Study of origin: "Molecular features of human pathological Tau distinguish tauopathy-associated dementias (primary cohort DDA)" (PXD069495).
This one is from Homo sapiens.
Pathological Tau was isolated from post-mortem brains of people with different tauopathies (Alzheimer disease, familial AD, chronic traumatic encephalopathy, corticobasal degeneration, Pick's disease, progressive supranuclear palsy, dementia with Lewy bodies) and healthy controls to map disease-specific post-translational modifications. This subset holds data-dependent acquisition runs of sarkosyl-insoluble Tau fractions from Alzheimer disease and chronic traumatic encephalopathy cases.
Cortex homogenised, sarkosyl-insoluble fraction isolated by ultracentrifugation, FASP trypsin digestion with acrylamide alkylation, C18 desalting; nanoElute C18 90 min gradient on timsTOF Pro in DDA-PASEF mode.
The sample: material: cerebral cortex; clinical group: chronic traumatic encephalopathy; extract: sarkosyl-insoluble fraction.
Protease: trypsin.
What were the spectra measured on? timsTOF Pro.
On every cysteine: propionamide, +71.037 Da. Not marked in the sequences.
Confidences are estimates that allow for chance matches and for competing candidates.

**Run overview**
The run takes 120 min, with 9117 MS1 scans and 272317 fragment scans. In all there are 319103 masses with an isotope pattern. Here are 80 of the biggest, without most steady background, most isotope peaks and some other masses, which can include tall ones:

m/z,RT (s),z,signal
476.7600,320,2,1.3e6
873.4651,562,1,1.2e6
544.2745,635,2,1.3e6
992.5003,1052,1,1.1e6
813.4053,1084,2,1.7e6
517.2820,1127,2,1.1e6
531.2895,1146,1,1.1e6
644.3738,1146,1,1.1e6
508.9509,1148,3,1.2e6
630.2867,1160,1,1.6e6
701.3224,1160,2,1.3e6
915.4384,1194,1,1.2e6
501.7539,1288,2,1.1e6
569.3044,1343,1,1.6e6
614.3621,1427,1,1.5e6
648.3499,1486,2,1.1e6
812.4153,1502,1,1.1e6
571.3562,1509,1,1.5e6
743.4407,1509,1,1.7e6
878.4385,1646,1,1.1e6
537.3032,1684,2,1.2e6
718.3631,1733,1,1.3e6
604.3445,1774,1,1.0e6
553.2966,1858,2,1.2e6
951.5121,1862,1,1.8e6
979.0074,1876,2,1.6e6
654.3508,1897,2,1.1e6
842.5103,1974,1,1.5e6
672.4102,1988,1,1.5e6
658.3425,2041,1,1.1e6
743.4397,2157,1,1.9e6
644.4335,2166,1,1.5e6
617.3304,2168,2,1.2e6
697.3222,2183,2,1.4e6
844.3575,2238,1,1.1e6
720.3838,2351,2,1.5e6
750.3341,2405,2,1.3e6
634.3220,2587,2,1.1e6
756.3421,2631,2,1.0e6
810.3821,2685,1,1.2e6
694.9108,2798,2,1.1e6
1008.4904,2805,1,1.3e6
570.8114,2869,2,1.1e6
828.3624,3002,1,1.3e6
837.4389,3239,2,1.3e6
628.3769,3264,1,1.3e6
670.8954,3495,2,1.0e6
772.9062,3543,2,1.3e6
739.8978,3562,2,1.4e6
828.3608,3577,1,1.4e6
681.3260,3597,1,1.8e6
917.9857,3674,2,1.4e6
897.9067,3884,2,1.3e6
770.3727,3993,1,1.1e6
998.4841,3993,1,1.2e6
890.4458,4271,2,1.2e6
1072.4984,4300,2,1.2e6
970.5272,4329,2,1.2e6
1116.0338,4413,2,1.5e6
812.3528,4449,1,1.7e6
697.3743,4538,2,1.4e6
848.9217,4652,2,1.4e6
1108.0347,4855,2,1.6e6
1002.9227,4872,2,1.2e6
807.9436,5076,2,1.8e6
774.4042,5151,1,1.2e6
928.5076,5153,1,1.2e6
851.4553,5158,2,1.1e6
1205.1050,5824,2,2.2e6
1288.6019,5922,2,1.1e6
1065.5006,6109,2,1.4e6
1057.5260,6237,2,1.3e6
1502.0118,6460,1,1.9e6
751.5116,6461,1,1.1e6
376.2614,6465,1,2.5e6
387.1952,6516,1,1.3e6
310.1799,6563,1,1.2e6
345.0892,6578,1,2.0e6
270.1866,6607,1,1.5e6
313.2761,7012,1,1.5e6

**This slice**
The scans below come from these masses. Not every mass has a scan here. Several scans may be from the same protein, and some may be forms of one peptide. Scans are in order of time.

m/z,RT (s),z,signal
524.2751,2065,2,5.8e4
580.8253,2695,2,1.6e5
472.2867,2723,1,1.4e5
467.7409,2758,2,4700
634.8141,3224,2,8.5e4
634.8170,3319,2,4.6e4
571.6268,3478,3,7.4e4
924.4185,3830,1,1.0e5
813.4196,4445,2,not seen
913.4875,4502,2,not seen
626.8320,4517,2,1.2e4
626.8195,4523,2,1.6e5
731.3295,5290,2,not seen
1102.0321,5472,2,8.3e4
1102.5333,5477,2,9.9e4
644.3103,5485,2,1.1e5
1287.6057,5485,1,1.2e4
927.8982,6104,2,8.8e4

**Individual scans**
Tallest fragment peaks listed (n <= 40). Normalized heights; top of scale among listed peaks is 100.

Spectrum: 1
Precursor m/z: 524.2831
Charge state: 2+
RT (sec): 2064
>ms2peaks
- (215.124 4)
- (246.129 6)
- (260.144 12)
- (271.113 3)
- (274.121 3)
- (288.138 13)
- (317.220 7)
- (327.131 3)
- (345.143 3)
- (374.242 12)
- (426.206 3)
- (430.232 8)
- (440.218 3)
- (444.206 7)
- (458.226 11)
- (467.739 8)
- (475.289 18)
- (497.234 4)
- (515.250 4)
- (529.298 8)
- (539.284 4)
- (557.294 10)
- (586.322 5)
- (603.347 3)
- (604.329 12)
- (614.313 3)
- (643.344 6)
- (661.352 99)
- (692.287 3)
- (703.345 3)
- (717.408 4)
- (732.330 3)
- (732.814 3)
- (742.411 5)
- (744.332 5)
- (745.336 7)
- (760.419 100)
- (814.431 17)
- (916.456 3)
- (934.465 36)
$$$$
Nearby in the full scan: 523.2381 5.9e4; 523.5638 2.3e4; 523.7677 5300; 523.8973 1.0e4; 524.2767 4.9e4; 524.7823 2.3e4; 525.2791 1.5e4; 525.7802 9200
Best match: LCVGETGIGK
Conf.: 0.50
Competing matches: LCVGETGLGK, probability 0.50
These differ only by I and L, which have the same mass.
Peak annotations, assuming the first:
317.220  y3 +IGK
374.242  y4 +G
475.289  y5 +T
604.329  y6 +E
661.352  y7 +G
760.419  y8 +V
934.465  y9 +C
467.739  y9^2+
288.138  b2 +LC
586.322  y6-H2O
643.344  y7-H2O
742.411  y8-H2O
916.456  y9-H2O
260.144  a2
246.129  internal CV-CO
274.121  internal CV
345.143  internal GETG

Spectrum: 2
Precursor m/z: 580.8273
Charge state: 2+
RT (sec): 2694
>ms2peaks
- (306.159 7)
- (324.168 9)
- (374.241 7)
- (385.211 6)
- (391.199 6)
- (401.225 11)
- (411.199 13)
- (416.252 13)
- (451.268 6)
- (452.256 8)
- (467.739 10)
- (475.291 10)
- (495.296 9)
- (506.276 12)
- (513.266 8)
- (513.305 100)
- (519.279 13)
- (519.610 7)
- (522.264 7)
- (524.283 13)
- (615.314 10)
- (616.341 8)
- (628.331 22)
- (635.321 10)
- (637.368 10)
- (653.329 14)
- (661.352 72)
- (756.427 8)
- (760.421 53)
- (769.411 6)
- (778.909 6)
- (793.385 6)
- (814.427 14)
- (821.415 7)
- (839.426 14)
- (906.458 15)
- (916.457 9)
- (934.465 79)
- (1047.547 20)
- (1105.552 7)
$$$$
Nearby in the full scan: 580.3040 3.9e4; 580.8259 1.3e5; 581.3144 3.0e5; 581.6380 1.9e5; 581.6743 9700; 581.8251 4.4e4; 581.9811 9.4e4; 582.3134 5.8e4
Best match: ILCVGETGIGK
Conf.: 0.50
Competing matches: ILCVGETGLGK, probability 0.50
These differ only by I and L, which have the same mass.
Peak annotations, assuming the first:
374.241  y4
475.291  y5 +T
661.352  y7 +GE
760.421  y8 +V
934.465  y9 +C
467.739  y9^2+
1047.547  y10 +L
524.283  y10^2+
401.225  b3 +ILC
916.457  y9-H2O

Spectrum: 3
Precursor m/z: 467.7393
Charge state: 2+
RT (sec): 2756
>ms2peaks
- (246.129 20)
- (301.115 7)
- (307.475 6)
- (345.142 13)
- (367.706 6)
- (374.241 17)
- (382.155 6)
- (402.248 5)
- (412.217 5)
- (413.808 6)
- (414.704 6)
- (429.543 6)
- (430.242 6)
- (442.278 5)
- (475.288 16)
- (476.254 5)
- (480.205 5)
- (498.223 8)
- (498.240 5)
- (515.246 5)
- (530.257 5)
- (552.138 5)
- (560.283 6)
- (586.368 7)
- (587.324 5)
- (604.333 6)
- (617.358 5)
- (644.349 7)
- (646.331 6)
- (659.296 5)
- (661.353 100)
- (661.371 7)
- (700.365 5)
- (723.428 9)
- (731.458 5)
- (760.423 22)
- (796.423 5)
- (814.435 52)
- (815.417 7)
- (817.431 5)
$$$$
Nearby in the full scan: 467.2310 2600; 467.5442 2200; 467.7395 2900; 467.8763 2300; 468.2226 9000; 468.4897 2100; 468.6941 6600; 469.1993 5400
Best match: CVGETGIGK
Conf.: 0.50
Competing matches: CVGETGLGK, probability 0.50
These differ only by I and L, which have the same mass.
Peak annotations, assuming the first:
374.241  y4
475.288  y5 +T
604.333  y6 +E
661.353  y7 +G
760.423  y8 +V
246.129  a2
345.142  internal GETG

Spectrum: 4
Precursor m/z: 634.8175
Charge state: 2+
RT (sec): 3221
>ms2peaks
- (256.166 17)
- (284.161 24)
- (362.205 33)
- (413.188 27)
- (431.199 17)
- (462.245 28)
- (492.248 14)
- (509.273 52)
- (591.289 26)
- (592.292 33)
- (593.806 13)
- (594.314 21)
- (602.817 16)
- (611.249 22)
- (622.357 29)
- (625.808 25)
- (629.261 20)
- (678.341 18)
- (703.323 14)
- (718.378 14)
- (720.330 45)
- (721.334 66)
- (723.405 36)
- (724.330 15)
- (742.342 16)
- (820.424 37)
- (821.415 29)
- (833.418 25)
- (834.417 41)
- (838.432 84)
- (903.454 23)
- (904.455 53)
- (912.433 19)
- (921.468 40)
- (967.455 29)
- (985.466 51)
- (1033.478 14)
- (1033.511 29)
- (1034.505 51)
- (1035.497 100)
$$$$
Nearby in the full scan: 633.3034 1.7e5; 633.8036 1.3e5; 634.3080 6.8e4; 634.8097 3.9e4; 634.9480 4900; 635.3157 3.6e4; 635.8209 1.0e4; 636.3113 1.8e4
Best match: ST[Dehydrated]LM[Oxidation]DTLFNTK
Conf.: 0.55
Competing matches: S[Dehydrated]TLM[Oxidation]DTLFNTK, probability 0.30
Too few site-determining ions to place the modification firmly.
Peak annotations, assuming the first:
362.205  y3 +NTK
509.273  y4 +F
622.357  y5 +L
723.405  y6 +T
838.432  y7 +D
985.466  y8 +M[Oxidation]
284.161  b3 +ST[Dehydrated]L
431.199  b4 +M[Oxidation]
492.248  y4-NH3
820.424  y7-H2O
921.468  y8-CH4SO
967.455  y8-H2O
413.188  b4-H2O
629.261  b6-H2O
742.342  b7-H2O
256.166  a3
602.817  parent-CH4SO^2+
625.808  parent-H2O^2+

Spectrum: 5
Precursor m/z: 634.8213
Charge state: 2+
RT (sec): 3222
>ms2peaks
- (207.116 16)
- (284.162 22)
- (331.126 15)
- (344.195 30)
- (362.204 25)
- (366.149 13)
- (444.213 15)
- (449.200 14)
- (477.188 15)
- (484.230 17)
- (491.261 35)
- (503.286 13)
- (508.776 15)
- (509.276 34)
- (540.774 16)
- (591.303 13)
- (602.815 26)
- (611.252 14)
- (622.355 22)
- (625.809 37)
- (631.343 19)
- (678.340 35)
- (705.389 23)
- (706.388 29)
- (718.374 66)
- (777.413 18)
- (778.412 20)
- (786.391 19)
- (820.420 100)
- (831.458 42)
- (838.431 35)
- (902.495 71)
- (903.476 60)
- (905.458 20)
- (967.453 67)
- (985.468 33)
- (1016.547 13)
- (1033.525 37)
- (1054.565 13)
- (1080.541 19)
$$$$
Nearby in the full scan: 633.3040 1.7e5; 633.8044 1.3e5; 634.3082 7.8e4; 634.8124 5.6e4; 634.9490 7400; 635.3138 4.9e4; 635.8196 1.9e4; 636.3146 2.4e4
Best match: STLM[Oxidation]DT[Dehydrated]LFNTK
Conf.: 0.85
Competing matches: other, probability 0.15
Peak annotations:
362.204  y3 +NTK
509.276  y4 +F
622.355  y5 +L
705.389  y6 +T[Dehydrated]
820.420  y7 +D
967.453  y8 +M[Oxidation]
484.230  y8^2+
1080.541  y9 +L
540.774  y9^2+
591.303  y10^2+ +T
449.200  b4
344.195  y3-H2O
491.261  y4-H2O
1016.547  y9-CH4SO
508.776  y9-CH4SO^2+
284.162  b3-H2O
602.815  parent-CH4SO^2+
625.809  parent-H2O^2+

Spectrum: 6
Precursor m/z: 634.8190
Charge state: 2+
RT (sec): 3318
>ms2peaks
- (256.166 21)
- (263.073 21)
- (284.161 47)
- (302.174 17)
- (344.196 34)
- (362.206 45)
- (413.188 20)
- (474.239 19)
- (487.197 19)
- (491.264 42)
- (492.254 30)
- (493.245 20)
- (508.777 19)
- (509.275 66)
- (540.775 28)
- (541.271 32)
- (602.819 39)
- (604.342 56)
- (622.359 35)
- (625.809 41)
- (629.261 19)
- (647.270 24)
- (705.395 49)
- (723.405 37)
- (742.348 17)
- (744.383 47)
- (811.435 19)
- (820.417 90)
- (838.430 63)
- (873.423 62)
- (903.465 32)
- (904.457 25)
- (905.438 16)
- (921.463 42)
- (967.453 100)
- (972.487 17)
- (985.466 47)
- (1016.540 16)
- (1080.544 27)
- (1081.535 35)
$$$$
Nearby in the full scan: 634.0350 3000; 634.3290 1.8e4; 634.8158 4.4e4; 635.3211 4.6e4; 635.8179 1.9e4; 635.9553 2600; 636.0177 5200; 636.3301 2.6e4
Best match: no reliable match

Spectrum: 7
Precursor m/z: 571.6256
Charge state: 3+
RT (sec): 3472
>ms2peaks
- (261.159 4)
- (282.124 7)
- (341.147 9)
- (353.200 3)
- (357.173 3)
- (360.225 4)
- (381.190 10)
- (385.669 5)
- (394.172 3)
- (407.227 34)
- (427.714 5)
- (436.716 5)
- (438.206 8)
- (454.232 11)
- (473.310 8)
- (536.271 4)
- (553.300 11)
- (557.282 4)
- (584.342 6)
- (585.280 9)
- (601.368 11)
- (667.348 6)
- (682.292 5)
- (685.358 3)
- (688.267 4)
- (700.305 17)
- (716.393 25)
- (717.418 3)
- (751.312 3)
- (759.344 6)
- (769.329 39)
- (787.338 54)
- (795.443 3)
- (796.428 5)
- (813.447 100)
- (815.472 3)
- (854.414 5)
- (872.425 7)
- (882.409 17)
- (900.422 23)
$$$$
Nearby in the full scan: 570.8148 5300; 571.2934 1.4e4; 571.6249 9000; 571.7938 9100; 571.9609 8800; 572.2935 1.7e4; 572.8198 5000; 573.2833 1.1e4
Best match: SGHVGFDSLPDQLVNK
Conf.: 0.99
Peak annotations:
261.159  y2 +NK
360.225  y3 +V
473.310  y4 +L
601.368  y5 +Q
716.393  y6 +D
813.447  y7 +P
407.227  y7^2+
282.124  b3 +SGH
381.190  b4 +V
438.206  b5 +G
585.280  b6 +F
700.305  b7 +D
787.338  b8 +S
394.172  b8^2+
900.422  b9 +L
584.342  y5-NH3
795.443  y7-H2O
796.428  y7-NH3
682.292  b7-H2O
769.329  b8-H2O
882.409  b9-H2O
557.282  a6
759.344  a8
872.425  a9
341.147  internal PDQ
454.232  internal LPDQ
553.300  internal PDQLV

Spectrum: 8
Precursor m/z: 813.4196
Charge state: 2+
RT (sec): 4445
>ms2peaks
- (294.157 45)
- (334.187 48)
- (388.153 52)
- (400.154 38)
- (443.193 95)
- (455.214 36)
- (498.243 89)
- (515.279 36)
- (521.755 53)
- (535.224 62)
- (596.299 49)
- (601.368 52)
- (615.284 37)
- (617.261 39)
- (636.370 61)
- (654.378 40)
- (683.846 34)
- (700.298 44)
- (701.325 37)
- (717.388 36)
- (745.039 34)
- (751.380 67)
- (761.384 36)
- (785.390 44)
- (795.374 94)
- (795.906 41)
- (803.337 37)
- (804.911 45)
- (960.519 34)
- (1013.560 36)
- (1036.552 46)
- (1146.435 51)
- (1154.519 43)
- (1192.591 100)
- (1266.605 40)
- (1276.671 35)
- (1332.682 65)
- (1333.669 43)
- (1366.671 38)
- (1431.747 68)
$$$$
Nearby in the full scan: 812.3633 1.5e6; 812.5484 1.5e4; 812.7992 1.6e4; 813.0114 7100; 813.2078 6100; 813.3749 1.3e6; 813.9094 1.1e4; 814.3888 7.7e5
Against scan 7, the neutral mass is about 87.03 Da lighter. Recurring here: that scan's y5. Shifted by that mass: scan 7's b4 to 294.157 (b3 here), b6 to 498.243 (b5 here), b8 to 700.298 (b7 here).
Best match: GHVGFDSLPDQLVNK
Conf.: 0.99
Peak annotations:
601.368  y5
1013.560  y9
1332.682  y12 +GFD
1431.747  y13 +V
294.157  b3 +GHV
498.243  b5 +GF
700.298  b7 +DS
1266.605  b12
795.374  b8-H2O
804.911  parent-NH3^2+

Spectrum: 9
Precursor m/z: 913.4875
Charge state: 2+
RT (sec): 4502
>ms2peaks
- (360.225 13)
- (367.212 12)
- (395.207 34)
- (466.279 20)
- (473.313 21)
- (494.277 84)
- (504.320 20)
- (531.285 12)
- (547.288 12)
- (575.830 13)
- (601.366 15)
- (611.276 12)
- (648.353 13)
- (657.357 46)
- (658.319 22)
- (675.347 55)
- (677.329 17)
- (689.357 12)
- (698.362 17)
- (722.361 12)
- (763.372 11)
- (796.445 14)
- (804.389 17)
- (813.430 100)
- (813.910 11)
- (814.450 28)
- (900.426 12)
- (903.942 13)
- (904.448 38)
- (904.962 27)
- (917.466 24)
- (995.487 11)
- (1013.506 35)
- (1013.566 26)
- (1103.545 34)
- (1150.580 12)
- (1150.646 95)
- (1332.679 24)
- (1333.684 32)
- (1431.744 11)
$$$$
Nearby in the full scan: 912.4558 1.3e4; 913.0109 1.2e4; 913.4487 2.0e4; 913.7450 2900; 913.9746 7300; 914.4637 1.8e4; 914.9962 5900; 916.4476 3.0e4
Against scan 7, this peptide measures about 113.11 Da heavier. Shared peaks include scan 7's y3, y4 and y5. Moved by the same mass: scan 7's b8 to 900.426 (b9 here), b9 to 1013.506 (b10 here).
Best match: LSGHVGFDSLPDQLVNK
Conf.: 0.99
Peak annotations:
360.225  y3 +VNK
473.313  y4 +L
601.366  y5 +Q
1013.566  y9
1332.679  y12 +GFD
1431.744  y13 +V
813.430  y15^2+ +GH
395.207  b4
494.277  b5 +V
698.362  b7 +GF
900.426  b9 +DS
1013.506  b10 +L
677.329  b13^2+ +PDQ
658.319  y12-NH3^2+
995.487  b10-H2O
367.212  a4
466.279  a5
904.962  parent-NH3^2+
1333.684  y12 isotope

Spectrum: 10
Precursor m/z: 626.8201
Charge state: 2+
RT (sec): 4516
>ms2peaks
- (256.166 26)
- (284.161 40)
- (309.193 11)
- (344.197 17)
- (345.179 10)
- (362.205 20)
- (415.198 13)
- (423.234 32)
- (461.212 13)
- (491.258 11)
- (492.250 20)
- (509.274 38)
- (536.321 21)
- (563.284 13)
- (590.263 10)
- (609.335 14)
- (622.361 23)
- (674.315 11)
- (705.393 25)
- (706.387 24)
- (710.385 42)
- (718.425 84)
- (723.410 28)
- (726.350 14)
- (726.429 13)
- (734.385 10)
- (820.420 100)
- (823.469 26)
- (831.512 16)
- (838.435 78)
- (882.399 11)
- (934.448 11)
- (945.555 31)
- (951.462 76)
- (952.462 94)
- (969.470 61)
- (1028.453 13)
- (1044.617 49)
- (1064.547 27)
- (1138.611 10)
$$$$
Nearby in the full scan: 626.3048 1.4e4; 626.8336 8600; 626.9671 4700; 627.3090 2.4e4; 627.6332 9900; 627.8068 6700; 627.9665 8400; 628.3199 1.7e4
Best match: unidentified

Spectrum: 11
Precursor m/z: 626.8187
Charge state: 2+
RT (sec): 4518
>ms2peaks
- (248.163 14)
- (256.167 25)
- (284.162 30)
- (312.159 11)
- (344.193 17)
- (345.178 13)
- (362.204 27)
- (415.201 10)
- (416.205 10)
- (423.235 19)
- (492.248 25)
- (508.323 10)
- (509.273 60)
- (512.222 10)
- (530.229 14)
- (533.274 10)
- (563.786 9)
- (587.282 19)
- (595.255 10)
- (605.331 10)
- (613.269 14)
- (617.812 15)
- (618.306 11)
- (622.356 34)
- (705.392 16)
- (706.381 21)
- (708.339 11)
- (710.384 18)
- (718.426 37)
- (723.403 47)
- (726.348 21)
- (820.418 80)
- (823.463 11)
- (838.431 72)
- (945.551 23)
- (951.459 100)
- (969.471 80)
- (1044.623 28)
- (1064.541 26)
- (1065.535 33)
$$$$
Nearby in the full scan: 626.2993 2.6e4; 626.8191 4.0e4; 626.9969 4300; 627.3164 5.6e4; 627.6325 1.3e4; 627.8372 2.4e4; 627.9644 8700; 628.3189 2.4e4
Best match: ST[Dehydrated]LMDTLFNTK
Conf.: 0.30
Competing matches: STLMD[Dehydrated]TLFNTK, probability 0.30; S[Dehydrated]TLMDTLFNTK, probability 0.20; other, probability 0.20
Too few site-determining ions to place the modification firmly.
Peak annotations, assuming the first:
248.163  y2 +TK
362.204  y3 +N
509.273  y4 +F
622.356  y5 +L
723.403  y6 +T
838.431  y7 +D
969.471  y8 +M
284.162  b3 +ST[Dehydrated]L
415.201  b4 +M
530.229  b5 +D
344.193  y3-H2O
345.178  y3-NH3
492.248  y4-NH3
605.331  y5-NH3
705.392  y6-H2O
706.381  y6-NH3
820.418  y7-H2O
951.459  y8-H2O
1064.541  y9-H2O
1065.535  y9-NH3
512.222  b5-H2O
613.269  b6-H2O
726.348  b7-H2O
256.167  a3
617.812  parent-H2O^2+
618.306  parent-NH3^2+

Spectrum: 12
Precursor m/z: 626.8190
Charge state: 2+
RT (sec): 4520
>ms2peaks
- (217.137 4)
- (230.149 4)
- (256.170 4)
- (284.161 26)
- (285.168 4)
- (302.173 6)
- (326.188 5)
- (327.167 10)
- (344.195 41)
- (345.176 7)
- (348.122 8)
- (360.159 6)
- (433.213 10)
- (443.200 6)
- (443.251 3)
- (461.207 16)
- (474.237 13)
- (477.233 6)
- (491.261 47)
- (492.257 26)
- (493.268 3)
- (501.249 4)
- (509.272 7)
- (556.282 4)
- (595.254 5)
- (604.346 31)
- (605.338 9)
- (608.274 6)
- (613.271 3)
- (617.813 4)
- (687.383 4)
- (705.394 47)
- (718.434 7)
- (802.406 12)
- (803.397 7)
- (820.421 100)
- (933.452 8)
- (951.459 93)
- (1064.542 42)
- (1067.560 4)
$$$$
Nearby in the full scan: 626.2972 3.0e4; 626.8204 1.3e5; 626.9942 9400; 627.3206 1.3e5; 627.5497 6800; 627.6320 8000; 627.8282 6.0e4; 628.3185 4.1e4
Relative to scan 5, the neutral mass is about 16.00 Da lighter. Shared peaks include that scan's y6 and y7. Shifted by that mass: that scan's y8 to 951.459, y9 to 1064.542.
Best match: STLMDTLFNT[Dehydrated]K
Conf.: 0.90
Peak annotations:
230.149  y2 +T[Dehydrated]K
344.195  y3 +N
491.261  y4 +F
604.346  y5 +L
705.394  y6 +T
820.421  y7 +D
951.459  y8 +M
1064.542  y9 +L
302.173  b3 +STL
433.213  b4 +M
326.188  y3-H2O
327.167  y3-NH3
474.237  y4-NH3
687.383  y6-H2O
802.406  y7-H2O
803.397  y7-NH3
933.452  y8-H2O
284.161  b3-H2O
617.813  parent-H2O^2+
348.122  internal MDT
360.159  internal LMD
461.207  internal TLMD
477.233  internal DTLF

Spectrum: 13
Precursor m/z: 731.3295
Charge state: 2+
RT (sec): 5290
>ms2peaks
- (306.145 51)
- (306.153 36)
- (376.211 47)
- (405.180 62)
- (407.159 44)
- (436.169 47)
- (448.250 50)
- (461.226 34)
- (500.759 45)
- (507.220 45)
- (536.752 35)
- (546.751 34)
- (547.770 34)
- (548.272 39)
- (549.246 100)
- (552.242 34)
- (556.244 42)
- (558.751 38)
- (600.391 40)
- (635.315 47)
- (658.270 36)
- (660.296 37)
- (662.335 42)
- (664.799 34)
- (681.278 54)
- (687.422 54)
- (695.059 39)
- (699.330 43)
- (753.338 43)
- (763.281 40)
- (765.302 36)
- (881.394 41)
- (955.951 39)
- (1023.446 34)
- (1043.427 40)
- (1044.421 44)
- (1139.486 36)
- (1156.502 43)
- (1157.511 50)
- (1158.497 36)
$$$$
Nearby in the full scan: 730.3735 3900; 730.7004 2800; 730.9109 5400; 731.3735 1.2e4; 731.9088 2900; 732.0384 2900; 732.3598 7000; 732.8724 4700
Best match: STSQGFCFNILC
Conf.: 0.60
Competing matches: other, probability 0.40
Peak annotations:
306.145  y2 +LC
1043.427  b9
1156.502  b10 +I
765.302  b7-NH3
1139.486  b10-NH3
1044.421  b9 isotope
1157.511  b10 isotope

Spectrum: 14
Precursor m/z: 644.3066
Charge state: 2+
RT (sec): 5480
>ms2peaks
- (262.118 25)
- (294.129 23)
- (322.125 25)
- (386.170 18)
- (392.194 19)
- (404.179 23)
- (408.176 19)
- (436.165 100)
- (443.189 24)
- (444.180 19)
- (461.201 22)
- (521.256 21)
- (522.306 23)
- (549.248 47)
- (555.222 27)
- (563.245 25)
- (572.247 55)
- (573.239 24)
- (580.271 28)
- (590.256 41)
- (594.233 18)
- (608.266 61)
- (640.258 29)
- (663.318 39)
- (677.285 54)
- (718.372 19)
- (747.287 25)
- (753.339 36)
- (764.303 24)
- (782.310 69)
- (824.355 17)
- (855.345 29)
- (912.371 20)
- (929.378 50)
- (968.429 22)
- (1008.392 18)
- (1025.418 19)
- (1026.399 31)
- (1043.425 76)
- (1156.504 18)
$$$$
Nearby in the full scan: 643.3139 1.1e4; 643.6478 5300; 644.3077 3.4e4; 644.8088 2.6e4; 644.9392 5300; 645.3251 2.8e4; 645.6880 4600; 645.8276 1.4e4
Best match: STSQGFCFNIL
Conf.: 0.99
Peak annotations:
404.179  b4
461.201  b5 +G
608.266  b6 +F
782.310  b7 +C
929.378  b8 +F
1043.425  b9 +N
1156.504  b10 +I
663.318  y5-NH3
386.170  b4-H2O
443.189  b5-H2O
590.256  b6-H2O
764.303  b7-H2O
1025.418  b9-H2O
1026.399  b9-NH3
580.271  a6
262.118  internal FN
436.165  internal CFN
549.248  internal CFNI

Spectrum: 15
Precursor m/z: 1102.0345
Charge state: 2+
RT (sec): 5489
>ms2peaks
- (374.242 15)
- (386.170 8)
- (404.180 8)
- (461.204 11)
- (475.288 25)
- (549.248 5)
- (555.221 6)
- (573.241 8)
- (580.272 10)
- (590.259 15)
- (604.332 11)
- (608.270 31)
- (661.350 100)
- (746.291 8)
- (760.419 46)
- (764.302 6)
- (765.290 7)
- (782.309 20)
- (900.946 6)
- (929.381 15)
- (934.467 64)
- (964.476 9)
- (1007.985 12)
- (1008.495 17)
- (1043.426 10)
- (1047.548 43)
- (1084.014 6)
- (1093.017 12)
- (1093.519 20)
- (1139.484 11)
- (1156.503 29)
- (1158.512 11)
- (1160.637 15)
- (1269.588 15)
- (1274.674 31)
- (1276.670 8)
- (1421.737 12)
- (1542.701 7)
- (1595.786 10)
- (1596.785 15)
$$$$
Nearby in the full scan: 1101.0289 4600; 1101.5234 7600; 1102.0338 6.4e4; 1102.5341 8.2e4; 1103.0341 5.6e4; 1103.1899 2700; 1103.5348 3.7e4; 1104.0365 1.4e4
Against scan 14, the neutral mass is about 915.46 Da heavier. The peaks in common include that scan's b4, b5, b6, b7, b8, b9 and b10.
Best match: STSQGFCFNILCVGETGIGK
Conf.: 0.99
Peak annotations:
374.242  y4
475.288  y5 +T
604.332  y6 +E
661.350  y7 +G
760.419  y8 +V
934.467  y9 +C
1047.548  y10 +L
1160.637  y11 +I
1274.674  y12 +N
1421.737  y13 +F
1595.786  y14 +C
964.476  y17^2+ +QGF
1007.985  y18^2+ +S
404.180  b4
461.204  b5 +G
608.270  b6 +F
782.309  b7 +C
929.381  b8 +F
1043.426  b9 +N
1156.503  b10 +I
1269.588  b11 +L
1542.701  b13 +CV
386.170  b4-H2O
590.259  b6-H2O
764.302  b7-H2O
765.290  b7-NH3
1139.484  b10-NH3
580.272  a6
1093.017  parent-H2O^2+
1093.519  parent-NH3^2+
549.248  internal CFNI
1008.495  y18^2+ isotope
1596.785  y14 isotope

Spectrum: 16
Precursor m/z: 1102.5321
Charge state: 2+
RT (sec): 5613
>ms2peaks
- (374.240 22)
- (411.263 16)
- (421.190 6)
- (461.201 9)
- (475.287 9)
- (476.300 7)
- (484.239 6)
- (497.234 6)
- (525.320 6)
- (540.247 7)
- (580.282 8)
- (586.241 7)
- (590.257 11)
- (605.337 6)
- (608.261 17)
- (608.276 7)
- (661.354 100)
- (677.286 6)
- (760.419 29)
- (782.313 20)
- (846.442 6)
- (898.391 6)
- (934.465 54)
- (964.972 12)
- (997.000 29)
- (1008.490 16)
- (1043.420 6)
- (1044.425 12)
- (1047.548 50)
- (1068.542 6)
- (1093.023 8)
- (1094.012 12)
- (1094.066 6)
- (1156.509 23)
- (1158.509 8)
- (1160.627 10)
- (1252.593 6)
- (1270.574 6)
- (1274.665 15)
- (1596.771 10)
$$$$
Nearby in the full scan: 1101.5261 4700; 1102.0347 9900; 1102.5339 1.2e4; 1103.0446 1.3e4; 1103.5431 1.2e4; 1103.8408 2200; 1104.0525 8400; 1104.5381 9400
Best match: STSQGFCFNILCVGETGIGK isolated at M+1
Conf.: 0.70
Competing matches: STSQGFCFN[Deamidated]ILCVGETGIGK, probability 0.15; other, probability 0.15
A deamidated peptide is hard to tell from a heavier isotope of the unmodified one.
Peak annotations, assuming the first:
374.240  y4
475.287  y5 +T
661.354  y7 +GE
760.419  y8 +V
934.465  y9 +C
1047.548  y10 +L
1160.627  y11 +I
1274.665  y12 +N
461.201  b5
608.261  b6 +F
782.313  b7 +C
1043.420  b9 +FN
1156.509  b10 +I
590.257  b6-H2O
1093.023  parent-H2O^2+
1044.425  b9 isotope

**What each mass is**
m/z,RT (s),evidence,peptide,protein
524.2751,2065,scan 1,LCVGETGIGK (I or L uncertain),SEPTIN11 (or a close relative)
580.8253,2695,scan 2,ILCVGETGIGK (I or L uncertain),SEPTIN11 (or a close relative)
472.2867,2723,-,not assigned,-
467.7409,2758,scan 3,CVGETGIGK (I or L uncertain),SEPTIN11 (or a close relative)
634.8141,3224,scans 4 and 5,STLM[Oxidation]DT[Dehydrated]LFNTK,SEPTIN11 (or a close relative)
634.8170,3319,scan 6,not assigned,-
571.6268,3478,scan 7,SGHVGFDSLPDQLVNK,SEPTIN11
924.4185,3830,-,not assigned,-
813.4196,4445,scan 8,GHVGFDSLPDQLVNK,SEPTIN11 (or a close relative)
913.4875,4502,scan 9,LSGHVGFDSLPDQLVNK,SEPTIN11
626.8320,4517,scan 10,not assigned,-
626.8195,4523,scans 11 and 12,STLMDTLFNT[Dehydrated]K,SEPTIN11 (or a close relative)
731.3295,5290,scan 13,STSQGFCFNILC (uncertain),"SEPTIN11, if the peptide is right"
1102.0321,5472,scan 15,STSQGFCFNILCVGETGIGK,SEPTIN11
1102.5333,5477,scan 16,STSQGFCFNILCVGETGIGK isolated at M+1 (uncertain),SEPTIN11
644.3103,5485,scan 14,STSQGFCFNIL,SEPTIN11
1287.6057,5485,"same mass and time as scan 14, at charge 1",STSQGFCFNIL,SEPTIN11
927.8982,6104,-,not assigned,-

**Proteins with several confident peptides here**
- Scans 1, 2, 3, 4, 5, 7, 8, 9, 12, 14, 15 and 16: 9 peptides of Septin-11 (SEPTIN11, Q9NVA2). These scans cover residues 18-65 of its 429 residues. 5 of the peptides could also come from a close relative. Scans 11 and 13 may belong here too.